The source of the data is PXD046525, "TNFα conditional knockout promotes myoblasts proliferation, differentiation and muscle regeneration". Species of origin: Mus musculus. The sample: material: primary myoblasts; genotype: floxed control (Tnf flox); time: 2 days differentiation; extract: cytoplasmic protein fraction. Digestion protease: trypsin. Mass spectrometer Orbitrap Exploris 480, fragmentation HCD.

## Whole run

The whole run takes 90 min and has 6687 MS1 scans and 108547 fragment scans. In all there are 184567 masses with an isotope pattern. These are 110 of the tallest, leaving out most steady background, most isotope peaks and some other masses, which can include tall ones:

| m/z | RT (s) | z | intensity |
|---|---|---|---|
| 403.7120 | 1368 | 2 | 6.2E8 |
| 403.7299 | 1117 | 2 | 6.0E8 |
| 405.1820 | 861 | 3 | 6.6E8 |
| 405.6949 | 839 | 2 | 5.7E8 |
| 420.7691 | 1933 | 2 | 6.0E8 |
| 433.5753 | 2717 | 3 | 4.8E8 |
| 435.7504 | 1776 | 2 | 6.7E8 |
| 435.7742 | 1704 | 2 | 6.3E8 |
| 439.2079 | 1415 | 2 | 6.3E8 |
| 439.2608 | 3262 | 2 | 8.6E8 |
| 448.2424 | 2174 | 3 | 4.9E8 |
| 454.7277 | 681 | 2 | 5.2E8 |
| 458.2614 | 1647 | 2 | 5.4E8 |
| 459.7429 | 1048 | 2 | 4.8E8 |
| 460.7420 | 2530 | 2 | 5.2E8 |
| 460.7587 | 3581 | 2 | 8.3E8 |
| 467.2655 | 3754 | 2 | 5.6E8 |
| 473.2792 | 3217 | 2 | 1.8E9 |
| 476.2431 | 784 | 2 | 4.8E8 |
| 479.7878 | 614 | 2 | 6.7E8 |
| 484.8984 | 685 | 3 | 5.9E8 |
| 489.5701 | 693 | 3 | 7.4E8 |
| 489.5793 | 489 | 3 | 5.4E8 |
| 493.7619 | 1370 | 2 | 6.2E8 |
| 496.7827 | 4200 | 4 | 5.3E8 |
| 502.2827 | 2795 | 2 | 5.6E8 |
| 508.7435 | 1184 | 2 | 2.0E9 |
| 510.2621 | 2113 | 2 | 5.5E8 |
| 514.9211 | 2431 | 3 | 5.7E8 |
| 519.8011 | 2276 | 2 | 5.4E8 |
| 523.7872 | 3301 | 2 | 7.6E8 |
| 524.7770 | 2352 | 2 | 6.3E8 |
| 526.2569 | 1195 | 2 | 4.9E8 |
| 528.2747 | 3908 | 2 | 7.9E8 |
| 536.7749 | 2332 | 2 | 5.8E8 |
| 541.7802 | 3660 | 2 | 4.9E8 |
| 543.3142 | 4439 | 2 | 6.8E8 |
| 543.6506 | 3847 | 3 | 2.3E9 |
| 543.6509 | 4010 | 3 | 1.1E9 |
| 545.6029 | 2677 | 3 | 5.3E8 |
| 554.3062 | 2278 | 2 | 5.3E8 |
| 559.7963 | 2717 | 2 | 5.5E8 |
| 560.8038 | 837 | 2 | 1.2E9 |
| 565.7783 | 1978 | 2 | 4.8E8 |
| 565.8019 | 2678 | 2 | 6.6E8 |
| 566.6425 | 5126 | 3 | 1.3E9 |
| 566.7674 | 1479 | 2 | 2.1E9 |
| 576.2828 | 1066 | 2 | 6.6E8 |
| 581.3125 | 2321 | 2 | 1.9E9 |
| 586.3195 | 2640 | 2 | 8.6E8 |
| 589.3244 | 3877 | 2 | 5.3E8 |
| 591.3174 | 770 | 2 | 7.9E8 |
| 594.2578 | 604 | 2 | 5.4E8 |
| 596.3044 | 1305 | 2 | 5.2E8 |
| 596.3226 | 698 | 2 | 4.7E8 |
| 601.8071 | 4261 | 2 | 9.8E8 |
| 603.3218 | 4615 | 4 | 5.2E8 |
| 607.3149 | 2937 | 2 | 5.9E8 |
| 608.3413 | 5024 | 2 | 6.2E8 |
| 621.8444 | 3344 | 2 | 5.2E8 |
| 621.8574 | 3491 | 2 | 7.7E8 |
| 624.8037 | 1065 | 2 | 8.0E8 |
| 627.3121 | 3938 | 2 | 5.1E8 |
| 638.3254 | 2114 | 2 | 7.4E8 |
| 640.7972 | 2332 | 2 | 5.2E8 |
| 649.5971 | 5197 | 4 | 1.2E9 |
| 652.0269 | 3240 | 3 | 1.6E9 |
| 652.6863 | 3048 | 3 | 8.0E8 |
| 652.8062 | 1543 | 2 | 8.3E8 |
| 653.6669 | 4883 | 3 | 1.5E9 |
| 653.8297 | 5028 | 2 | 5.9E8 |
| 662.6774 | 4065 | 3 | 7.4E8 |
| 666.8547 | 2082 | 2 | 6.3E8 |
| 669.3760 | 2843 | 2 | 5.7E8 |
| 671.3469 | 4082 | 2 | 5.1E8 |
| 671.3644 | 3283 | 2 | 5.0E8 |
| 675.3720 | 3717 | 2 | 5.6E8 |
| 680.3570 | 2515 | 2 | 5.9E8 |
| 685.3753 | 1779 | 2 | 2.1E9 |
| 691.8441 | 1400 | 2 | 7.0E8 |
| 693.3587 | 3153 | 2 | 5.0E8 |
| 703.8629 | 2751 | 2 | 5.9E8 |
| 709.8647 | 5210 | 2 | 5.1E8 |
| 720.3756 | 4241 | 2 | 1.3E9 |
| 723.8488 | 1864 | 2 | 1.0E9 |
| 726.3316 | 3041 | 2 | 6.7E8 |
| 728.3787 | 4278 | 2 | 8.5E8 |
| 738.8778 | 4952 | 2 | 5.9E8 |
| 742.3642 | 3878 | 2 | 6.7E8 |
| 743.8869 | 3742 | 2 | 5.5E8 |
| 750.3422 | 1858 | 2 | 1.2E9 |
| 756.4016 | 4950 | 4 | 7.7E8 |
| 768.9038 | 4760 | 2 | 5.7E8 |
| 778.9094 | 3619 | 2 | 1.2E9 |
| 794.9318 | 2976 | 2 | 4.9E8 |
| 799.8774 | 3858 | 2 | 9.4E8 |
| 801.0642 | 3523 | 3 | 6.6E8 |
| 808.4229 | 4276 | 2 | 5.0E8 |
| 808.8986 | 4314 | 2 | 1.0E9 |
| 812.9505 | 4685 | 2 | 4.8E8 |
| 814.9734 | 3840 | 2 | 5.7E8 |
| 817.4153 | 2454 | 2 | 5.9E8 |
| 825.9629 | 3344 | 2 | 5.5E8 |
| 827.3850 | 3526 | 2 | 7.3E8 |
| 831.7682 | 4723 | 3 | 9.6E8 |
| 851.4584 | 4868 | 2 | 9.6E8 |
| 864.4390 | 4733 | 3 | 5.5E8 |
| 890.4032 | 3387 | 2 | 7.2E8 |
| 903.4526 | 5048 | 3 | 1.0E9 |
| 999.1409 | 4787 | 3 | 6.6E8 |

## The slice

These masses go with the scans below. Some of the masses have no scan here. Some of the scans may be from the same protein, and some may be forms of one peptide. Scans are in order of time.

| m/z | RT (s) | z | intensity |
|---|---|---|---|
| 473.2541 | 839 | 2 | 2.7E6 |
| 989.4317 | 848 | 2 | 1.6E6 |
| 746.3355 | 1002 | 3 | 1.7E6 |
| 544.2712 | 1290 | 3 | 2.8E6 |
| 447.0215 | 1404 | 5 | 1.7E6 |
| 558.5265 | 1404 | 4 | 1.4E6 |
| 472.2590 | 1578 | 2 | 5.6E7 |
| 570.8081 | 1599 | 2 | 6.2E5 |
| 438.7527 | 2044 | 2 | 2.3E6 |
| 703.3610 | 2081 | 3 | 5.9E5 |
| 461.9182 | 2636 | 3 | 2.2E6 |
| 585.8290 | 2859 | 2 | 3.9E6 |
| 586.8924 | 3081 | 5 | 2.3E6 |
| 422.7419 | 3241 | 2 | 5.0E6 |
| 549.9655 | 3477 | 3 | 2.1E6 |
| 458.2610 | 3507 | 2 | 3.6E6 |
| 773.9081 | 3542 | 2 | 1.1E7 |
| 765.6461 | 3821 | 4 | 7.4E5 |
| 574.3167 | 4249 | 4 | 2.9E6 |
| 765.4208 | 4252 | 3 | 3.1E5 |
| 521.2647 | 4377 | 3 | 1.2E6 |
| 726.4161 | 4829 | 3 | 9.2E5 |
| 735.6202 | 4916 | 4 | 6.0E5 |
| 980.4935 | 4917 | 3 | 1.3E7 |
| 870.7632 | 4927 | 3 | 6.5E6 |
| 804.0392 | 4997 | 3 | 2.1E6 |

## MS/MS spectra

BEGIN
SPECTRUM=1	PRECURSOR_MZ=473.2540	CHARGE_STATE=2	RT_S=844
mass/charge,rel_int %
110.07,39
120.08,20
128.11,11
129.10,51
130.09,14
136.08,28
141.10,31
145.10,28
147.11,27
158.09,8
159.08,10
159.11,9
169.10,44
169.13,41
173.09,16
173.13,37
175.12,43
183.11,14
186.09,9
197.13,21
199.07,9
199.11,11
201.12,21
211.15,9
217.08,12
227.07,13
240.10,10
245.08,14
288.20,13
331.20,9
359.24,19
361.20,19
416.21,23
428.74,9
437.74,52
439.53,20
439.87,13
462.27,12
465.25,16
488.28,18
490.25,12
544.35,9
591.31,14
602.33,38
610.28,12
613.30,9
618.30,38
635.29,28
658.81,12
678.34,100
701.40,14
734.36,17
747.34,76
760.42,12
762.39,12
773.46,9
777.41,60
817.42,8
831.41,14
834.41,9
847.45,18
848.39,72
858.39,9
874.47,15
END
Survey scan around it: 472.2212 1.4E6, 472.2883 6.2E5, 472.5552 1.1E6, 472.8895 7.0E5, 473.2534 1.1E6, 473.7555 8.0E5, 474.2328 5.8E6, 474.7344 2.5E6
Interpretation: APVSESLSR
P(correct): 0.99
Assignments: 141.10 = a2; 158.09 = y1-NH3; 169.10 = b2; 175.12 = y1; 437.74 = y8²⁺; 462.27 = y4; 591.31 = y5; 678.34 = y6; 777.41 = y7; 874.47 = y8

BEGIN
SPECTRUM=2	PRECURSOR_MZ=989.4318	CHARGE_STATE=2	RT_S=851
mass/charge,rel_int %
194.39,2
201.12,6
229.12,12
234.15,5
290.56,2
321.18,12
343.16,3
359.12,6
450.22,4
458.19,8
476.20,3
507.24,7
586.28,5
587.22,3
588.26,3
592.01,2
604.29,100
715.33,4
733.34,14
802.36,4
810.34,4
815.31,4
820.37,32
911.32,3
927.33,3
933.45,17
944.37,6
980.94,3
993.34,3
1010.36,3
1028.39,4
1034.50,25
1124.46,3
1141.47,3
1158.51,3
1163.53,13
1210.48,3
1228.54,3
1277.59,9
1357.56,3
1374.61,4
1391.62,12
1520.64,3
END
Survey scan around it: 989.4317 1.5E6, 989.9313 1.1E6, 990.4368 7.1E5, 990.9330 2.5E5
Interpretation: VENDENNETLSEPGESSK
P(correct): 0.99
Assignments: 201.12 = a2; 229.12 = b2; 234.15 = y2; 321.18 = y3; 343.16 = b3; 359.12 = internal-END; 450.22 = y4; 458.19 = b4; 507.24 = y5; 586.28 = y6-H2O; 587.22 = b5; 604.29 = y6; 715.33 = y7-H2O; 733.34 = y7; 802.36 = y8-H2O; 815.31 = b7; 820.37 = y8; 927.33 = b8-NH3; 933.45 = y9; 944.37 = b8; 1028.39 = b9-NH3; 1034.50 = y10; 1141.47 = b10-NH3; 1158.51 = b10; 1163.53 = y11; 1277.59 = y12; 1357.56 = b12-NH3; 1374.61 = y13-NH3; 1391.62 = y13

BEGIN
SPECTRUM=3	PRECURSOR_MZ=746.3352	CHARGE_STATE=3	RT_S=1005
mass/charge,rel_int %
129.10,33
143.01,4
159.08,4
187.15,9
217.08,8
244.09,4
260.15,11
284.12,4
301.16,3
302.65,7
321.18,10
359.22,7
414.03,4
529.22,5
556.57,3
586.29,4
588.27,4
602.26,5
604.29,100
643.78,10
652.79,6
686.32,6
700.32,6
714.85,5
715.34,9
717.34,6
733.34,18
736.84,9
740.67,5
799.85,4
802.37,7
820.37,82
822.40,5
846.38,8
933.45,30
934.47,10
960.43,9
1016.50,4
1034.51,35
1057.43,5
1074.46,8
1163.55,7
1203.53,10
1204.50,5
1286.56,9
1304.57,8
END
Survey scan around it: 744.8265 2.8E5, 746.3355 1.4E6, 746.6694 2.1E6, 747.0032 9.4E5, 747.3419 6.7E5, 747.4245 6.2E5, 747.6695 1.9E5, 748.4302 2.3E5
Against scan 2, the neutral mass is about 259.13 Da heavier. Shared peaks include that scan's y3, y6, y7, y8, y9, y10 and y11. Shifted by that mass: scan 2's b4 to 717.34 (b6 here), b7 to 1074.46 (b9 here), b8 to 1203.53 (b10 here).
Interpretation: MKVENDENNETLSEPGESSK
P(correct): 0.99
Assignments: 129.10 = y1-H2O; 217.08 = internal-SE; 244.09 = internal-EN; 260.15 = b2; 302.65 = y6²⁺; 321.18 = y3; 359.22 = b3; 529.22 = b9-NH3²⁺; 586.29 = y6-H2O; 602.26 = b10²⁺; 604.29 = y6; 643.78 = b11-H2O²⁺; 652.79 = b11²⁺; 700.32 = b12-H2O²⁺; 715.34 = y7-H2O; 717.34 = b6; 733.34 = y7; 740.67 = precursor-NH3³⁺; 802.37 = y8-H2O; 820.37 = y8; 846.38 = b7; 933.45 = y9; 960.43 = b8; 1016.50 = y10-H2O; 1034.51 = y10; 1057.43 = b9-NH3; 1074.46 = b9; 1163.55 = y11; 1203.53 = b10; 1286.56 = b11-H2O; 1304.57 = b11

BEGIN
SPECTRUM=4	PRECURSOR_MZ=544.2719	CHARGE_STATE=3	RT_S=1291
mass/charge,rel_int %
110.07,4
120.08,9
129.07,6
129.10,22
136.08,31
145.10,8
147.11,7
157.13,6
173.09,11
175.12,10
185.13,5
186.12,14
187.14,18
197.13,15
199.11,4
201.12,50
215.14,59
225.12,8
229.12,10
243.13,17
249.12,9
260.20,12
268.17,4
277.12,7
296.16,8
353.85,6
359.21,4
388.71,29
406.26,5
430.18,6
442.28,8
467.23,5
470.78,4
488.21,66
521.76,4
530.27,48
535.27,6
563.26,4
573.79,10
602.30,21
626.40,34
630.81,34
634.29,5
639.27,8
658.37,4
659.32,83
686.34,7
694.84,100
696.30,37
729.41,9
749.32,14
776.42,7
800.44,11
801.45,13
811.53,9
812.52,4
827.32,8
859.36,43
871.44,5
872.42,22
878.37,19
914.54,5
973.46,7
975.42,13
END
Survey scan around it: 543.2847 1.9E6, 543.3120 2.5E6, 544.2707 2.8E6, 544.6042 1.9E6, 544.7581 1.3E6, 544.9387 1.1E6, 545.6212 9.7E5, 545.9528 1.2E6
Interpretation: ELAGGGSPADGGFRPSR
P(correct): 0.99
Assignments: 120.08 = Imm-F; 129.07 = internal-AG; 157.13 = internal-LA-CO; 175.12 = y1; 185.13 = internal-LA; 215.14 = a2; 225.12 = b2-H2O; 243.13 = b2; 296.16 = b3-H2O; 359.21 = y3; 388.71 = y7²⁺; 467.23 = b6-H2O; 521.76 = y10-NH3²⁺; 530.27 = y10²⁺; 573.79 = y11²⁺; 602.30 = y12²⁺; 630.81 = y13²⁺; 659.32 = y14²⁺; 694.84 = y15²⁺; 776.42 = y7

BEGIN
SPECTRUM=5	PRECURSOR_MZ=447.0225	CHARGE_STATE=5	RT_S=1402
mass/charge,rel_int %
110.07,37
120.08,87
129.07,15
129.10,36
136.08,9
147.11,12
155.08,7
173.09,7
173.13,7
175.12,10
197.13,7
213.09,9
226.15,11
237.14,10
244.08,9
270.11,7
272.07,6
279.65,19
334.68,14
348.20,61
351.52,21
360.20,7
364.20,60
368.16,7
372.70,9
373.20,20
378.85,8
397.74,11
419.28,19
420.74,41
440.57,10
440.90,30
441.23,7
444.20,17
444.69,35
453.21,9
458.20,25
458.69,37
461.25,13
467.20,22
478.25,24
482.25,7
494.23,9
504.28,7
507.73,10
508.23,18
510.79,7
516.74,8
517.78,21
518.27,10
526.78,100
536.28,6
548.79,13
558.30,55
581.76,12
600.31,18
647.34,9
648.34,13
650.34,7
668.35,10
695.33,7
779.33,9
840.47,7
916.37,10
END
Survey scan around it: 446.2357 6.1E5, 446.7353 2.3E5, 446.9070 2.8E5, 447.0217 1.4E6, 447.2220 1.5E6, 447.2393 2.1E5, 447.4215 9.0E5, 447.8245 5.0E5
Interpretation: QC[+57.0215]EAHLGHVFPDGPKPTGQR
P(correct): 0.99
Assignments: 110.07 = Imm-H; 120.08 = Imm-F; 155.08 = internal-GP; 175.12 = y1; 213.09 = internal-PD; 226.15 = internal-PK; 237.14 = internal-HV; 270.11 = internal-PDG; 272.07 = b2-NH3; 279.65 = y5²⁺; 351.52 = y10³⁺; 360.20 = y3; 420.74 = y8²⁺; 441.23 = internal-GHVF; 458.20 = b8-H2O²⁺; 458.69 = b8-NH3²⁺; 461.25 = y4; 467.20 = b8²⁺; 478.25 = y9²⁺; 507.73 = b9-H2O²⁺; 508.23 = b9-NH3²⁺; 516.74 = b9²⁺; 517.78 = y10-H2O²⁺; 518.27 = y10-NH3²⁺; 526.78 = y10²⁺; 558.30 = y5; 581.76 = b10-NH3²⁺; 600.31 = y11²⁺; 648.34 = y18³⁺; 840.47 = y8; 916.37 = b8-NH3

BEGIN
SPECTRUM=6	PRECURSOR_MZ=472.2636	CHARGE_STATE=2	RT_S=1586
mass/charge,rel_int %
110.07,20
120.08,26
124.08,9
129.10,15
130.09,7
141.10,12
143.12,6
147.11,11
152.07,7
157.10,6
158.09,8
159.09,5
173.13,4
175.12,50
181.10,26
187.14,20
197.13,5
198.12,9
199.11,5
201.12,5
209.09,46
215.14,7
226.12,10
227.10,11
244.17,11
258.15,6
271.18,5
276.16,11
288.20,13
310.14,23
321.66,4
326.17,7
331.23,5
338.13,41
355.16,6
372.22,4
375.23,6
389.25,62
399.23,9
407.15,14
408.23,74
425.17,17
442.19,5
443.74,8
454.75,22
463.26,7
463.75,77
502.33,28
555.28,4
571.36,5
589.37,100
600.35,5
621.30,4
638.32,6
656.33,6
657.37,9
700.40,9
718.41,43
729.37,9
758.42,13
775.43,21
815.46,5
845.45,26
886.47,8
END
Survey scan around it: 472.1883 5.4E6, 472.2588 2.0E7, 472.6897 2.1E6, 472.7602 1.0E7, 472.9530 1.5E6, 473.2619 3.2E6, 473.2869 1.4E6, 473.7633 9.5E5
Interpretation: [+26.0157]-AQESLKNK
P(correct): 0.80
Assignments: 129.10 = y1-H2O; 130.09 = y1-NH3; 147.11 = y1; 173.13 = internal-SL-CO; 198.12 = a2; 201.12 = internal-SL; 209.09 = b2-NH3; 226.12 = b2; 338.13 = b3-NH3; 355.16 = b3; 372.22 = y3-NH3; 389.25 = y3; 425.17 = b4-NH3; 442.19 = b4; 463.26 = precursor-H2O²⁺; 463.75 = precursor-NH3²⁺; 502.33 = y4; 555.28 = b5; 571.36 = y5-H2O; 589.37 = y5; 700.40 = y6-H2O; 718.41 = y6

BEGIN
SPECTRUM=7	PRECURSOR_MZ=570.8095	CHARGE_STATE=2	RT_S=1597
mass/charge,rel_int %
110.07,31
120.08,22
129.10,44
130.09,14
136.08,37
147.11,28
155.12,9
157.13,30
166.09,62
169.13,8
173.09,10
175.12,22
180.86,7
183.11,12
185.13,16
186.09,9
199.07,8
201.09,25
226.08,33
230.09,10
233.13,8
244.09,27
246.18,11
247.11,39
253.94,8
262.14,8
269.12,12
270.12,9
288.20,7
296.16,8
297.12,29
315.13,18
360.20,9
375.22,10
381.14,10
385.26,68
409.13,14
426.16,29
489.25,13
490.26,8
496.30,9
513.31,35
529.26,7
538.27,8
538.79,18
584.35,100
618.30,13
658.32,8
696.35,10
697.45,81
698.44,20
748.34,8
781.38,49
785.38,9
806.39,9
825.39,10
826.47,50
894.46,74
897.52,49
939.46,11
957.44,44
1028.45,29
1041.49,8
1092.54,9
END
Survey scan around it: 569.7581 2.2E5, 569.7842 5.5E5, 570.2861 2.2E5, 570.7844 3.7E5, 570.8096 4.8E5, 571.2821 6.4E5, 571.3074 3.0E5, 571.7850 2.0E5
Interpretation: ENAELAQPLR
P(correct): 0.90
Assignments: 175.12 = y1; 226.08 = b2-H2O; 244.09 = b2; 288.20 = y2; 297.12 = b3-H2O; 315.13 = b3; 385.26 = y3; 426.16 = b4-H2O; 513.31 = y4; 584.35 = y5; 826.47 = y7; 897.52 = y8

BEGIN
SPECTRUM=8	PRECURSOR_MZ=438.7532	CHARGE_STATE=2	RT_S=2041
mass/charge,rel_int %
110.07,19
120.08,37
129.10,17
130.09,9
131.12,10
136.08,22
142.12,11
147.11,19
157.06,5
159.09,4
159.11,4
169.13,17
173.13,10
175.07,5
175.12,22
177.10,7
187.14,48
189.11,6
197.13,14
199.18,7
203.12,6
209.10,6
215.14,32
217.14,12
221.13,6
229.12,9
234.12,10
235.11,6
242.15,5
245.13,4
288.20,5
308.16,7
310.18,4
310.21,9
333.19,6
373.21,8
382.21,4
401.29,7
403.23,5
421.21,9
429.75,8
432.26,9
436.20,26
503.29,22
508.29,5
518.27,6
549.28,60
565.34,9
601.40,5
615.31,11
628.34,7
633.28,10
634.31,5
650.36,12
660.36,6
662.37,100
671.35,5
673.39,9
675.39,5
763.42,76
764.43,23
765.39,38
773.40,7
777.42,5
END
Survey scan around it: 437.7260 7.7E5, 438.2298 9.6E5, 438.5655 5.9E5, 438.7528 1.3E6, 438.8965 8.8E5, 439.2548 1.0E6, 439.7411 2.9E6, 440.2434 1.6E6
Interpretation: ITILC[+57.0215]TR
P(correct): 0.95
Assignments: 175.12 = y1; 187.14 = a2; 197.13 = b2-H2O; 215.14 = b2; 310.21 = b3-H2O; 382.21 = y6²⁺; 429.75 = precursor-H2O²⁺; 436.20 = y3; 549.28 = y4; 662.37 = y5; 763.42 = y6

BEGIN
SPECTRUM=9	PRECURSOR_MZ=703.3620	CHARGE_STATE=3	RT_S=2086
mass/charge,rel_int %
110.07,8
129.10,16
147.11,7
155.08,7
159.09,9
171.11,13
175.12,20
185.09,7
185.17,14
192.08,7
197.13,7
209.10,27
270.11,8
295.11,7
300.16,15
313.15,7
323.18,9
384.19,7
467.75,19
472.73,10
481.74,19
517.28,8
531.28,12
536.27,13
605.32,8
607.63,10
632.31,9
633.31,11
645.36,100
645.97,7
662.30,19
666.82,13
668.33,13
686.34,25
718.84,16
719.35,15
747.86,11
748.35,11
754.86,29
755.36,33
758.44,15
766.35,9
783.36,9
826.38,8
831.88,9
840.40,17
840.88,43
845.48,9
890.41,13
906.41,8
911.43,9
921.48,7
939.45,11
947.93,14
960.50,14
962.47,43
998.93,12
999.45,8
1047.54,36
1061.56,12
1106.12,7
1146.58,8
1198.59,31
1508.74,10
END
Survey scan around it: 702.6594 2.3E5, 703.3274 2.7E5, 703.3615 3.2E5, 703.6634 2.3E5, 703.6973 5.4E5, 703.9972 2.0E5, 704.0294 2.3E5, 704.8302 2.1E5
Interpretation: AGPSQHTSPVVSDSLPSNSLK
P(correct): 0.90
Assignments: 110.07 = Imm-H; 129.10 = y1-H2O; 147.11 = y1; 313.15 = b4; 323.18 = y6²⁺; 472.73 = b10-H2O²⁺; 481.74 = b10²⁺; 531.28 = b11²⁺; 632.31 = b13²⁺; 645.36 = y6; 662.30 = b7-NH3; 666.82 = b14-H2O²⁺; 748.35 = b8-H2O; 758.44 = y7; 766.35 = b8; 845.48 = y8; 960.50 = y9; 962.47 = b10; 1047.54 = y10; 1061.56 = b11

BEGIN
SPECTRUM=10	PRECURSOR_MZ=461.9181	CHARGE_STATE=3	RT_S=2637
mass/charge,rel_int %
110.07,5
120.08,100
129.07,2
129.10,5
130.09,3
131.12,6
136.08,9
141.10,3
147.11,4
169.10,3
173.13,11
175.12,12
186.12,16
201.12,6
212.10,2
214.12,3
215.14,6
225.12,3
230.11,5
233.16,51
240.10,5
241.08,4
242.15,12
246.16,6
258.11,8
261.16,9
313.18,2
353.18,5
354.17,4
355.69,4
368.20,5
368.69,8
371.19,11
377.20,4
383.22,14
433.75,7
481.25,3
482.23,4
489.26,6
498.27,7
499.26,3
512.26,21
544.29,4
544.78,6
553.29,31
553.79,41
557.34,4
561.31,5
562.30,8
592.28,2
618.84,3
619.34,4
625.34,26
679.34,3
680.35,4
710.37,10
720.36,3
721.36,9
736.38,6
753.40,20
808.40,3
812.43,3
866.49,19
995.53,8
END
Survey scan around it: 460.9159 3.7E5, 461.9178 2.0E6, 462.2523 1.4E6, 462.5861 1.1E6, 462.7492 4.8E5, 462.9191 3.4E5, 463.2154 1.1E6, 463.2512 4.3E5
Interpretation: FLQELQLEHAR
P(correct): 0.99
Assignments: 110.07 = Imm-H; 120.08 = Imm-F; 175.12 = y1; 230.11 = internal-QE-CO; 233.16 = a2; 240.10 = internal-QE-H2O; 242.15 = internal-LQ; 246.16 = y2; 258.11 = internal-QE; 261.16 = b2; 313.18 = y5²⁺; 353.18 = internal-LQE-H2O; 368.20 = y6-H2O²⁺; 368.69 = y6-NH3²⁺; 371.19 = internal-LQE; 377.20 = y6²⁺; 383.22 = y3; 433.75 = y7²⁺; 489.26 = y8-H2O²⁺; 498.27 = y8²⁺; 512.26 = y4; 553.29 = y9-H2O²⁺; 553.79 = y9-NH3²⁺; 562.30 = y9²⁺; 618.84 = y10²⁺; 619.34 = y10²⁺ M+1; 625.34 = y5; 736.38 = y6-NH3; 753.40 = y6; 866.49 = y7; 995.53 = y8

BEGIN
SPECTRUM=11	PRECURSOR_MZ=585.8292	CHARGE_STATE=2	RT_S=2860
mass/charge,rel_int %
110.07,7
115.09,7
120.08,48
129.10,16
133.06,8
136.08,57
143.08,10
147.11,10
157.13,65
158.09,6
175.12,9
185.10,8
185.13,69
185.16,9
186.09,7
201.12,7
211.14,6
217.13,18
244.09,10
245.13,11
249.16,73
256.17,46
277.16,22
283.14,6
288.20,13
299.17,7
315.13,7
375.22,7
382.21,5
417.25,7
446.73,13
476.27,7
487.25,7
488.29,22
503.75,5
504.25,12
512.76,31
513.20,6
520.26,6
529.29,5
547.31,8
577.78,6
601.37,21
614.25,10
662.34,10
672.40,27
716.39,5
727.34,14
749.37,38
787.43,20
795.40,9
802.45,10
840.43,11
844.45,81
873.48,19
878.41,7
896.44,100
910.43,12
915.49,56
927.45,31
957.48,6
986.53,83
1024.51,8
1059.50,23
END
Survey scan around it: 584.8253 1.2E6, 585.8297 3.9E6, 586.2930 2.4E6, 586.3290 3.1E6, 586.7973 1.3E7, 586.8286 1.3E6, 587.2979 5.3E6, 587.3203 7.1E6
Interpretation: ALAAGDAIAEIR
P(correct): 0.99
Assignments: 115.09 = internal-AA-CO; 143.08 = internal-AA; 157.13 = a2; 158.09 = y1-NH3; 175.12 = y1; 185.13 = b2; 244.09 = internal-AGD; 256.17 = b3; 288.20 = y2; 315.13 = internal-AAGD; 417.25 = y3; 488.29 = y4; 601.37 = y5; 672.40 = y6; 787.43 = y7; 844.45 = y8; 915.49 = y9; 986.53 = y10
Another precursor seems to contribute: LYFSDATLDK (2+), giving 147.11 = y1; 277.16 = b2; 375.22 = y3; 476.27 = y4; 547.31 = y5; 662.34 = y6; 749.37 = y7; 896.44 = y8; 1059.50 = y9

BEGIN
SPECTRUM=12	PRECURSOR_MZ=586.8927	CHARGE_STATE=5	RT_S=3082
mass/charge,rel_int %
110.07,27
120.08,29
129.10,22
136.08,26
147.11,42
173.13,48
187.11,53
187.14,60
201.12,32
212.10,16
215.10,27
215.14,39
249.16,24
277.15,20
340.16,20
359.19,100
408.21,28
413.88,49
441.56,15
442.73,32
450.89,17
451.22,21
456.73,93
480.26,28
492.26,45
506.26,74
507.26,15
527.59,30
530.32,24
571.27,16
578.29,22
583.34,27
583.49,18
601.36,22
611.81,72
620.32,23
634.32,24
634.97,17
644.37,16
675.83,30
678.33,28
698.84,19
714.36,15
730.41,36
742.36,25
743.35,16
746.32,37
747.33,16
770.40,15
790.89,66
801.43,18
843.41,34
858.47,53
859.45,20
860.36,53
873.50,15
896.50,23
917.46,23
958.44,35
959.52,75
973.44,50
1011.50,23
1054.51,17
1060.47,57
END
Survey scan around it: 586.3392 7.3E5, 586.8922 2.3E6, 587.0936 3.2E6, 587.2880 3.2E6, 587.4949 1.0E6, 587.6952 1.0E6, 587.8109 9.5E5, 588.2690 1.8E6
Interpretation: RPESHAPHVPNQPSEAAAHFYFELAK
P(correct): 0.90
Assignments: 110.07 = Imm-H; 120.08 = Imm-F; 129.10 = y1-H2O; 136.08 = Imm-Y; 147.11 = y1; 201.12 = y2-NH3; 340.16 = internal-PNQ; 408.21 = b11³⁺; 450.89 = b12³⁺; 451.22 = b12³⁺ M+1; 456.73 = b8²⁺; 506.26 = b9²⁺; 527.59 = y14³⁺; 583.49 = precursor-NH3⁵⁺; 611.81 = b11²⁺; 634.32 = y11²⁺; 675.83 = b12²⁺; 678.33 = b6; 698.84 = y12²⁺; 742.36 = y13²⁺; 770.40 = y6; 790.89 = y14²⁺; 917.46 = y7; 1011.50 = b9

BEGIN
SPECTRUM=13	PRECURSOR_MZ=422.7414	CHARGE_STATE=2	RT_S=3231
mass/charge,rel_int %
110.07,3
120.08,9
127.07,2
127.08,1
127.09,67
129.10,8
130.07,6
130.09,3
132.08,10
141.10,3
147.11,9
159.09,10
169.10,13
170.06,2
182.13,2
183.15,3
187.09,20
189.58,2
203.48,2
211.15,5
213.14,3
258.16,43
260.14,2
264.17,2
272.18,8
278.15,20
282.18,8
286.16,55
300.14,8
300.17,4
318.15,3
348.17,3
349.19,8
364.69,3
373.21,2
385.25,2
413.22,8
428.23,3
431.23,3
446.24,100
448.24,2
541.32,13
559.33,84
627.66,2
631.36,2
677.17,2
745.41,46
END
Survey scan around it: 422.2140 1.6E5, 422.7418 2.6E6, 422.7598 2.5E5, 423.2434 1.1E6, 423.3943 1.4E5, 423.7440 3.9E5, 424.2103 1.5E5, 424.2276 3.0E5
Interpretation: VWLPAMK
P(correct): 0.99
Assignments: 129.10 = y1-H2O; 130.09 = y1-NH3; 141.10 = internal-PA-CO; 147.11 = y1; 159.09 = Imm-W; 169.10 = internal-PA; 183.15 = internal-LP-CO; 211.15 = internal-LP; 258.16 = a2; 260.14 = y2-H2O; 278.15 = y2; 282.18 = internal-LPA; 286.16 = b2; 300.14 = internal-PAM; 349.19 = y3; 364.69 = y6-NH3²⁺; 373.21 = y6²⁺; 413.22 = internal-LPAM; 428.23 = y4-H2O; 446.24 = y4; 559.33 = y5; 745.41 = y6

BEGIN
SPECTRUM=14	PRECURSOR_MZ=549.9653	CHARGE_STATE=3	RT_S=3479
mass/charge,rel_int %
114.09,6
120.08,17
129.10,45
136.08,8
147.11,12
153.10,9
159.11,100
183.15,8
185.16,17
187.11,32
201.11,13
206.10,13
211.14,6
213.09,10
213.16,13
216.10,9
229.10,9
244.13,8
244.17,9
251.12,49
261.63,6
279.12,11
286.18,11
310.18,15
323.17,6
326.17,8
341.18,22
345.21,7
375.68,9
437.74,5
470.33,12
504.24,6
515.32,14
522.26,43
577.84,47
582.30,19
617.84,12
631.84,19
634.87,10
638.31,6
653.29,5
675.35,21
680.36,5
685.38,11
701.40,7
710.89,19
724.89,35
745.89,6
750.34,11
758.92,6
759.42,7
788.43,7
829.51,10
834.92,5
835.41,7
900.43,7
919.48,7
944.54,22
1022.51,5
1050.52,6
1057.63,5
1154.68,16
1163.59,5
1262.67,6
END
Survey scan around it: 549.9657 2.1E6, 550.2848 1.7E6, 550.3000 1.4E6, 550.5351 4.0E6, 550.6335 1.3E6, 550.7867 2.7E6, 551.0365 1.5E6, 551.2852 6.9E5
Interpretation: MFTNPLDSSGKPLLK
P(correct): 0.99
Assignments: 120.08 = Imm-F; 129.10 = y1-H2O; 147.11 = y1; 251.12 = a2; 279.12 = b2; 326.17 = internal-PLD; 470.33 = y4; 577.84 = y11²⁺; 634.87 = y12²⁺; 758.92 = y14²⁺; 759.42 = y14²⁺ M+1; 829.51 = y8; 944.54 = y9; 1057.63 = y10; 1154.68 = y11

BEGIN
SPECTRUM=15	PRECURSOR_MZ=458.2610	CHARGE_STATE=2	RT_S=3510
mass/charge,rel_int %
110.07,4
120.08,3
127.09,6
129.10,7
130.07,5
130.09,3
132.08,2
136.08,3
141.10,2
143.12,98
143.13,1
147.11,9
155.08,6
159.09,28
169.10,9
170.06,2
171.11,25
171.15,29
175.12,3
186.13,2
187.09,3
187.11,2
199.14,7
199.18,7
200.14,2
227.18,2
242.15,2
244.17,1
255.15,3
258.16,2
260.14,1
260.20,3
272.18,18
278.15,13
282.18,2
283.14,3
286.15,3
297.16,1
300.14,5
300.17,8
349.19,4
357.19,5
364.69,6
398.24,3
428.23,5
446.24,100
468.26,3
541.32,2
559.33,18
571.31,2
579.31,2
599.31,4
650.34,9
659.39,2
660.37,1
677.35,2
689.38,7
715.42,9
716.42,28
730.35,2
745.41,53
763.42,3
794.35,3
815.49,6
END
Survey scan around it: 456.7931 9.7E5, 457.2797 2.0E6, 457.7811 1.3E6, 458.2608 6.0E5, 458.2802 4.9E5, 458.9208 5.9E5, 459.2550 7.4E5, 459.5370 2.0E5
Compared with scan 13, the neutral mass is about 71.04 Da heavier. Shared peaks include scan 13's y1, y2, y3, y4, y5 and y6. Moved by the same mass: that scan's b2 to 357.19 (b3 here).
Interpretation: AVWLPAMK
P(correct): 0.99
Assignments: 129.10 = y1-H2O; 130.09 = y1-NH3; 141.10 = internal-PA-CO; 143.12 = a2; 147.11 = y1; 159.09 = Imm-W; 169.10 = internal-PA; 171.11 = b2; 258.16 = internal-VW-CO; 260.14 = y2-H2O; 272.18 = internal-WL-CO; 278.15 = y2; 282.18 = internal-LPA; 286.15 = internal-VW; 300.14 = internal-PAM; 300.17 = internal-WL; 349.19 = y3; 357.19 = b3; 364.69 = y6-NH3²⁺; 428.23 = y4-H2O; 446.24 = y4; 468.26 = internal-WLPA; 559.33 = y5; 745.41 = y6

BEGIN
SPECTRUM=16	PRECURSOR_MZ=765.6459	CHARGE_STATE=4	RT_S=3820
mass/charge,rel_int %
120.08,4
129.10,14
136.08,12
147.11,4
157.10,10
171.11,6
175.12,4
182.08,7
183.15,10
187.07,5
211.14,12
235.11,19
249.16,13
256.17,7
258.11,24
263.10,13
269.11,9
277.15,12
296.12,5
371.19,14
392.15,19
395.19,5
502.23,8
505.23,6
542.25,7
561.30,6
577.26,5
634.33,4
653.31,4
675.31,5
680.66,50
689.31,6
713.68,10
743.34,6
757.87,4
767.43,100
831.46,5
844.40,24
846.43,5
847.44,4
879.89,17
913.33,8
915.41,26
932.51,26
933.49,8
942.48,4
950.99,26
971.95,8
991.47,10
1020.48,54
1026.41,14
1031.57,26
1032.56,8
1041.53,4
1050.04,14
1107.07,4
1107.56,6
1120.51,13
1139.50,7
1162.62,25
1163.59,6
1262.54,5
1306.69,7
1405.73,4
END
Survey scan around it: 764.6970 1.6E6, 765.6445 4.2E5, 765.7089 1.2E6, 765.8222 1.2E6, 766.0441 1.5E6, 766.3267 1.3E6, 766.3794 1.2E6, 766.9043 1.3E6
Interpretation: LYLEGTGINPTPVDLHEQQLSLNQHSR
P(correct): 0.90
Assignments: 136.08 = Imm-Y; 175.12 = y1; 249.16 = a2; 277.15 = b2; 634.33 = y16³⁺; 942.48 = y16-NH3²⁺; 950.99 = y16²⁺; 1041.53 = b10-NH3; 1050.04 = y18²⁺; 1163.59 = y20²⁺

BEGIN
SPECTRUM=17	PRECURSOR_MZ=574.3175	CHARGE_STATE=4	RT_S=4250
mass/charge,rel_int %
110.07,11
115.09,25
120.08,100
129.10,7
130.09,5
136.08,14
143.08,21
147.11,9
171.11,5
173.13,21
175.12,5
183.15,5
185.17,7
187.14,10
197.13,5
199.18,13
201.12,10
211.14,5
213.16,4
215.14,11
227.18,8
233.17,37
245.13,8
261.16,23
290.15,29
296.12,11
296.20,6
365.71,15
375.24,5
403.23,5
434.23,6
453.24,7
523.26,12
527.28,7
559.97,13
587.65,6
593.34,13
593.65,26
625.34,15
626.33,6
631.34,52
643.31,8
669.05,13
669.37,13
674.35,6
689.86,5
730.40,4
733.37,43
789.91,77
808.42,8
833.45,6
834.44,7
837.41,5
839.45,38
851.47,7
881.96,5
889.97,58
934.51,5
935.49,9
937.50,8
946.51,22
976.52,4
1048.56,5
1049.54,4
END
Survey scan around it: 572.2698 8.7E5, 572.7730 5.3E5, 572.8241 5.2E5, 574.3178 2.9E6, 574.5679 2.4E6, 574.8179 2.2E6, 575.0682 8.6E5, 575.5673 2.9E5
Interpretation: AAFLLTVLSERPEHHSLAFR
P(correct): 0.99
Assignments: 110.07 = Imm-H; 115.09 = a2; 120.08 = Imm-F; 143.08 = b2; 173.13 = internal-TV-CO; 175.12 = y1; 185.17 = internal-VL-CO; 187.14 = internal-LT-CO; 197.13 = internal-LT-H2O; 199.18 = internal-LL-CO; 201.12 = internal-TV; 213.16 = internal-VL; 215.14 = internal-LT; 227.18 = internal-LL; 233.17 = internal-FL-CO; 261.16 = internal-FL; 290.15 = b3; 365.71 = y6²⁺; 375.24 = a4; 403.23 = b4; 434.23 = y7²⁺; 559.97 = y14³⁺; 593.34 = y5; 593.65 = y15³⁺; 625.34 = y10²⁺; 631.34 = y16³⁺; 669.05 = y17³⁺; 689.86 = y11²⁺; 730.40 = y6; 733.37 = y12²⁺; 789.91 = y13²⁺; 839.45 = y14²⁺; 889.97 = y15²⁺; 937.50 = y16-H2O²⁺; 946.51 = y16²⁺

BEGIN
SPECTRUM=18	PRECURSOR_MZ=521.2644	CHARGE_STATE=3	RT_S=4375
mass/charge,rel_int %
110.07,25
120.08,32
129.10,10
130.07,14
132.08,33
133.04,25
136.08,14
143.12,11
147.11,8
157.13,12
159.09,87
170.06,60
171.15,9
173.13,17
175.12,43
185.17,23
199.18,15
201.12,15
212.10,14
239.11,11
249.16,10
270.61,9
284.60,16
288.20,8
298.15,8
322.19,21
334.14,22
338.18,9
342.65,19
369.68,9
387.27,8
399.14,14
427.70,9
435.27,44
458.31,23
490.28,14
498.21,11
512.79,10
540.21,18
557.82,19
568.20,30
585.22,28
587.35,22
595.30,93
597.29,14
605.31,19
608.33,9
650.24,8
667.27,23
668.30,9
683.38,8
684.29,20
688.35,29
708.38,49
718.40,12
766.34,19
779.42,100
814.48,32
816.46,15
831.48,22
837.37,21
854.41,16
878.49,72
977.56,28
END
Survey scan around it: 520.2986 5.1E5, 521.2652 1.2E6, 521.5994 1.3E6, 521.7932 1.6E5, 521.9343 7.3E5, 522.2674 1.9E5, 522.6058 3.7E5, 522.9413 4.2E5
Interpretation: WC[+57.0215]THVVALC[+57.0215]LFR
P(correct): 0.99
Assignments: 110.07 = Imm-H; 120.08 = Imm-F; 133.04 = Imm-C(cam); 159.09 = Imm-W; 175.12 = y1; 239.11 = internal-TH; 298.15 = y4²⁺; 322.19 = y2; 338.18 = internal-THV; 342.65 = b5²⁺; 399.14 = internal-C[+57.0215]TH; 427.70 = b7²⁺; 435.27 = y3; 498.21 = internal-C[+57.0215]THV; 557.82 = y9²⁺; 585.22 = b4; 595.30 = y4; 608.33 = y10²⁺; 684.29 = b5; 688.35 = y11²⁺; 708.38 = y5; 779.42 = y6; 854.41 = b7; 878.49 = y7; 977.56 = y8

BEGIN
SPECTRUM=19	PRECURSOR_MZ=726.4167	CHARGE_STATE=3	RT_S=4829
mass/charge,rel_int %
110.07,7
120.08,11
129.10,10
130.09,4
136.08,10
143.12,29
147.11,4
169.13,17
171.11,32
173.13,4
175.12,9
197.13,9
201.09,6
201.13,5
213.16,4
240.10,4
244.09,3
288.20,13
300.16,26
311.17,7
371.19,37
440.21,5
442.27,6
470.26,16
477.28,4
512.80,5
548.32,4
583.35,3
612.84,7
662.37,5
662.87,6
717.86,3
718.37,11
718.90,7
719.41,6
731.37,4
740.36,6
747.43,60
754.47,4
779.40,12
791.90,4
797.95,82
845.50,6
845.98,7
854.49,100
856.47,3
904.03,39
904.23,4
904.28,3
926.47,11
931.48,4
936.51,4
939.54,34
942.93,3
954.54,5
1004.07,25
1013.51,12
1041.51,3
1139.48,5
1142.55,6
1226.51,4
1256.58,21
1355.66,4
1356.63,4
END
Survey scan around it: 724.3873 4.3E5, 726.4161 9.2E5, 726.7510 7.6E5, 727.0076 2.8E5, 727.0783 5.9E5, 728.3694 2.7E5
Interpretation: AVEAVLTGLVEAAPRPEVLSR
P(correct): 0.99
Assignments: 143.12 = a2; 171.11 = b2; 173.13 = internal-LS-CO; 175.12 = y1; 201.09 = internal-EA; 201.13 = internal-LS; 213.16 = internal-VL; 300.16 = b3; 371.19 = b4; 470.26 = b5; 477.28 = y8²⁺; 512.80 = y9²⁺; 548.32 = y10²⁺; 583.35 = b6; 612.84 = y11²⁺; 662.37 = y12²⁺; 662.87 = y12²⁺ M+1; 747.43 = y14²⁺; 797.95 = y15²⁺; 845.98 = y16-NH3²⁺; 854.49 = b9; 904.03 = y17²⁺; 939.54 = y18²⁺; 1004.07 = y19²⁺

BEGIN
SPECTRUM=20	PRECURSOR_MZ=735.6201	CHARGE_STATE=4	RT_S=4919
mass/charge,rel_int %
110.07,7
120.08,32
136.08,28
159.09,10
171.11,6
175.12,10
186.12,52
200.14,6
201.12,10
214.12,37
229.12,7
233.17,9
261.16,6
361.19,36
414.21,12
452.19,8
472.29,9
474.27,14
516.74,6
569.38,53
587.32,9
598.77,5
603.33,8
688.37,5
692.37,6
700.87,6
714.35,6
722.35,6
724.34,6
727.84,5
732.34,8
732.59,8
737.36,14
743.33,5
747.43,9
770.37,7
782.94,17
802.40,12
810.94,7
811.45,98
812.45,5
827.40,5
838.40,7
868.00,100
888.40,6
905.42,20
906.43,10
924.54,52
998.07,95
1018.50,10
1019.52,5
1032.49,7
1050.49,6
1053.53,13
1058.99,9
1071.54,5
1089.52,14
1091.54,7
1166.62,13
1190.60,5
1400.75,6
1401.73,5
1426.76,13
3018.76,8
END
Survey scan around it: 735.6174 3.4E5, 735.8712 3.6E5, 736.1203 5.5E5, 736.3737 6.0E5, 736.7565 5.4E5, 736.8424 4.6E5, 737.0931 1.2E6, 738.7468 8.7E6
Interpretation: ADHQPLTEASYVNLPTIALCNTDSPLR
P(correct): 0.90
Assignments: 110.07 = Imm-H; 136.08 = Imm-Y; 175.12 = y1; 452.19 = b4; 472.29 = y4; 516.74 = b10-H2O²⁺; 587.32 = y5; 598.77 = b11-NH3²⁺; 688.37 = y6; 700.87 = y13²⁺; 770.37 = b14²⁺; 802.40 = y7; 888.40 = y8-NH3; 905.42 = y8; 1018.50 = y9; 1032.49 = b10-H2O; 1050.49 = b10; 1071.54 = y10-H2O; 1089.52 = y10; 1400.75 = y13

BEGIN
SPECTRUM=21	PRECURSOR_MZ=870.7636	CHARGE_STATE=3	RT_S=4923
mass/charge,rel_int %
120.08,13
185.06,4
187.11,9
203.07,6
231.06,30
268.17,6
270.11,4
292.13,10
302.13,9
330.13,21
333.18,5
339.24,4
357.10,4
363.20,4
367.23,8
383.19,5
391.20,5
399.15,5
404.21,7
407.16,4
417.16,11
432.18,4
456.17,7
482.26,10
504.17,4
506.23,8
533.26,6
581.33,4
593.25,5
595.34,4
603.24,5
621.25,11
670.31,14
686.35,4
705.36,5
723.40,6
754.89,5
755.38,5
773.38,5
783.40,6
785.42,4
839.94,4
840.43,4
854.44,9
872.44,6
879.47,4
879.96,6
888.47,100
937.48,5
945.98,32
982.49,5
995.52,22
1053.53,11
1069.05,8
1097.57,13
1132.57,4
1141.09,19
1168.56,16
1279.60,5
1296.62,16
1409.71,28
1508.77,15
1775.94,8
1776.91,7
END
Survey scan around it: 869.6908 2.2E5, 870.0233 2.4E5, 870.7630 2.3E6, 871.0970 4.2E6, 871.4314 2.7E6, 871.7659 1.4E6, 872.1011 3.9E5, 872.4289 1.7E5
Interpretation: DDVSGFVDPGLVLQDAQALHEAGEK
P(correct): 0.99
Assignments: 120.08 = Imm-F; 187.11 = internal-VS; 203.07 = a2; 231.06 = b2; 268.17 = internal-PGL; 270.11 = internal-DPG; 292.13 = internal-SGF; 302.13 = a3; 330.13 = b3; 333.18 = y3; 367.23 = internal-PGLV; 383.19 = internal-DPGL; 391.20 = internal-VSGF; 399.15 = b4-H2O; 404.21 = y4; 417.16 = b4; 456.17 = b5-H2O; 533.26 = y5; 593.25 = a6; 603.24 = b6-H2O; 621.25 = b6; 670.31 = y6; 705.36 = y13²⁺; 754.89 = y14²⁺; 755.38 = y14²⁺ M+1; 783.40 = y7; 839.94 = y16²⁺; 854.44 = y8; 879.47 = y17-H2O²⁺; 879.96 = y17-NH3²⁺; 888.47 = y17²⁺; 945.98 = y18²⁺; 982.49 = y9; 995.52 = y19²⁺; 1053.53 = y10; 1069.05 = y20²⁺; 1097.57 = y21²⁺; 1132.57 = y22-NH3²⁺; 1141.09 = y22²⁺; 1168.56 = y11; 1279.60 = y12-NH3; 1296.62 = y12; 1409.71 = y13; 1508.77 = y14; 1775.94 = y17

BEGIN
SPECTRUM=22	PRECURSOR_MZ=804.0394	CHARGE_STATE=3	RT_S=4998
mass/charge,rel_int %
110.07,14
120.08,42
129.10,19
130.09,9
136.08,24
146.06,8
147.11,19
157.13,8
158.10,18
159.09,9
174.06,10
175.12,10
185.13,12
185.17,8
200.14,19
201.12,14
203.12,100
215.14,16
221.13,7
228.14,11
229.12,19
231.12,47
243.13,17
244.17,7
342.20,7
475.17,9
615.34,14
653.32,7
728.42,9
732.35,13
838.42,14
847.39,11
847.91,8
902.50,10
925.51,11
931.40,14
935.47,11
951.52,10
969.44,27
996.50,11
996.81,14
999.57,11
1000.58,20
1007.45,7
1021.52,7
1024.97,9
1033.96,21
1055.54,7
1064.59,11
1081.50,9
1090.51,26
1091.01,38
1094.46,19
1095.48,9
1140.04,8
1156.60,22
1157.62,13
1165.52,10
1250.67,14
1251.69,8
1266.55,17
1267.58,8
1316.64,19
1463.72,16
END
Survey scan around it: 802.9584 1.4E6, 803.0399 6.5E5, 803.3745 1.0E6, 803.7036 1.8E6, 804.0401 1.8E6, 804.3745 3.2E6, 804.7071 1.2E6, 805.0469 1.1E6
Interpretation: MVIEDETEFC[+57.0215]GEELLHSMLK
P(correct): 0.99
Assignments: 110.07 = Imm-H; 120.08 = Imm-F; 129.10 = y1-H2O; 130.09 = y1-NH3; 147.11 = y1; 203.12 = a2; 215.14 = internal-IE-CO; 231.12 = b2; 243.13 = internal-IE; 342.20 = internal-VIE; 475.17 = internal-EDET; 615.34 = y5; 728.42 = y6; 732.35 = y12²⁺; 847.39 = y14²⁺; 969.44 = y16²⁺; 1024.97 = y17-H2O²⁺; 1033.96 = y17²⁺; 1081.50 = y18-H2O²⁺; 1090.51 = y18²⁺; 1091.01 = y18²⁺ M+1; 1094.46 = b9; 1140.04 = y19²⁺; 1156.60 = y10; 1316.64 = y11; 1463.72 = y12

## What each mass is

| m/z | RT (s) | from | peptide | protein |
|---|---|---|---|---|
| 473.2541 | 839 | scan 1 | APVSESLSR | Zswim8 |
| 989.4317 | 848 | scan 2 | VENDENNETLSEPGESSK | Sfr1 |
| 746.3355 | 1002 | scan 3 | MKVENDENNETLSEPGESSK | Sfr1 |
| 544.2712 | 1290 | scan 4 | ELAGGGSPADGGFRPSR | Nadk2 |
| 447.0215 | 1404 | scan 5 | QC[+57.0215]EAHLGHVFPDGPKPTGQR | Msrb2 |
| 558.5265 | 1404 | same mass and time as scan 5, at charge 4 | QC[+57.0215]EAHLGHVFPDGPKPTGQR | Msrb2 |
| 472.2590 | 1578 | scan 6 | [+26.0157]-AQESLKNK (uncertain) | Sfr1, if the peptide is right |
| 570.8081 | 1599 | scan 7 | ENAELAQPLR | Afdn |
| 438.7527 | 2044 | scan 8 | ITILC[+57.0215]TR | Anxa8 |
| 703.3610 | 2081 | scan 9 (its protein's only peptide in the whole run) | AGPSQHTSPVVSDSLPSNSLK | Map2k5 (rests on one peptide) |
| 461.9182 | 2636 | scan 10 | FLQELQLEHAR | Slc25a12 |
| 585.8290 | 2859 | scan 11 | ALAAGDAIAEIR | Dusp23 |
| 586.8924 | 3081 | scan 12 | RPESHAPHVPNQPSEAAAHFYFELAK | Zswim8 |
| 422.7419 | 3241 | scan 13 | VWLPAMK | Ap1b1 |
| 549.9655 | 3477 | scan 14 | MFTNPLDSSGKPLLK | Cmtr1 |
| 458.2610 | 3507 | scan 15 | AVWLPAMK | Ap1b1 |
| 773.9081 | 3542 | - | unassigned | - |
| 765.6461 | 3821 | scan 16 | LYLEGTGINPTPVDLHEQQLSLNQHSR | Nadk2 |
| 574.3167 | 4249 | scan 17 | AAFLLTVLSERPEHHSLAFR | Zswim8 |
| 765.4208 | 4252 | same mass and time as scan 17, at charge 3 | AAFLLTVLSERPEHHSLAFR | Zswim8 |
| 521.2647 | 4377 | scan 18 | WC[+57.0215]THVVALC[+57.0215]LFR | Zswim8 |
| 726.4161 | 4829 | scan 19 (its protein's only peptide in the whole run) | AVEAVLTGLVEAAPRPEVLSR | Telo2 (rests on one peptide) |
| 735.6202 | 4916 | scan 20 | ADHQPLTEASYVNLPTIALCNTDSPLR | Rpsa |
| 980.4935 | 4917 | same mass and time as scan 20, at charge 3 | ADHQPLTEASYVNLPTIALCNTDSPLR | Rpsa |
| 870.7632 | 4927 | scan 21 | DDVSGFVDPGLVLQDAQALHEAGEK | Anxa8 |
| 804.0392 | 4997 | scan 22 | MVIEDETEFC[+57.0215]GEELLHSMLK | Cmtr1 |

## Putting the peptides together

- Scans 1, 12, 17 and 18: 4 peptides of Zinc finger SWIM domain-containing protein 8 (Zswim8, Q3UHH1). These scans cover residues 196-207, 218-226, 834-853 and 1224-1249 of its 1832 residues.
- Scans 2 and 3: 2 peptides of Swi5-dependent recombination DNA repair protein 1 homolog (Sfr1, Q8BP27). These scans cover residues 151-170 of its 319 residues. Scan 6 may belong here too.
- Scans 4 and 16: 2 peptides of NAD kinase 2, mitochondrial (Nadk2, Q8C5H8). These scans cover residues 42-58 and 212-238 of its 452 residues.
- Scans 8 and 21: 2 peptides of Annexin A8 (Anxa8, O35640). These scans cover residues 168-192 and 202-208 of its 327 residues.
- Scans 13 and 15: 2 peptides of AP-1 complex subunit beta-1 (Ap1b1, O35643). These scans cover residues 718-725 of its 943 residues.
- Scans 14 and 22: 2 peptides of Cap-specific mRNA (nucleoside-2'-O-)-methyltransferase 1 (Cmtr1, Q9DBC3). These scans cover residues 181-200 and 249-263 of its 837 residues.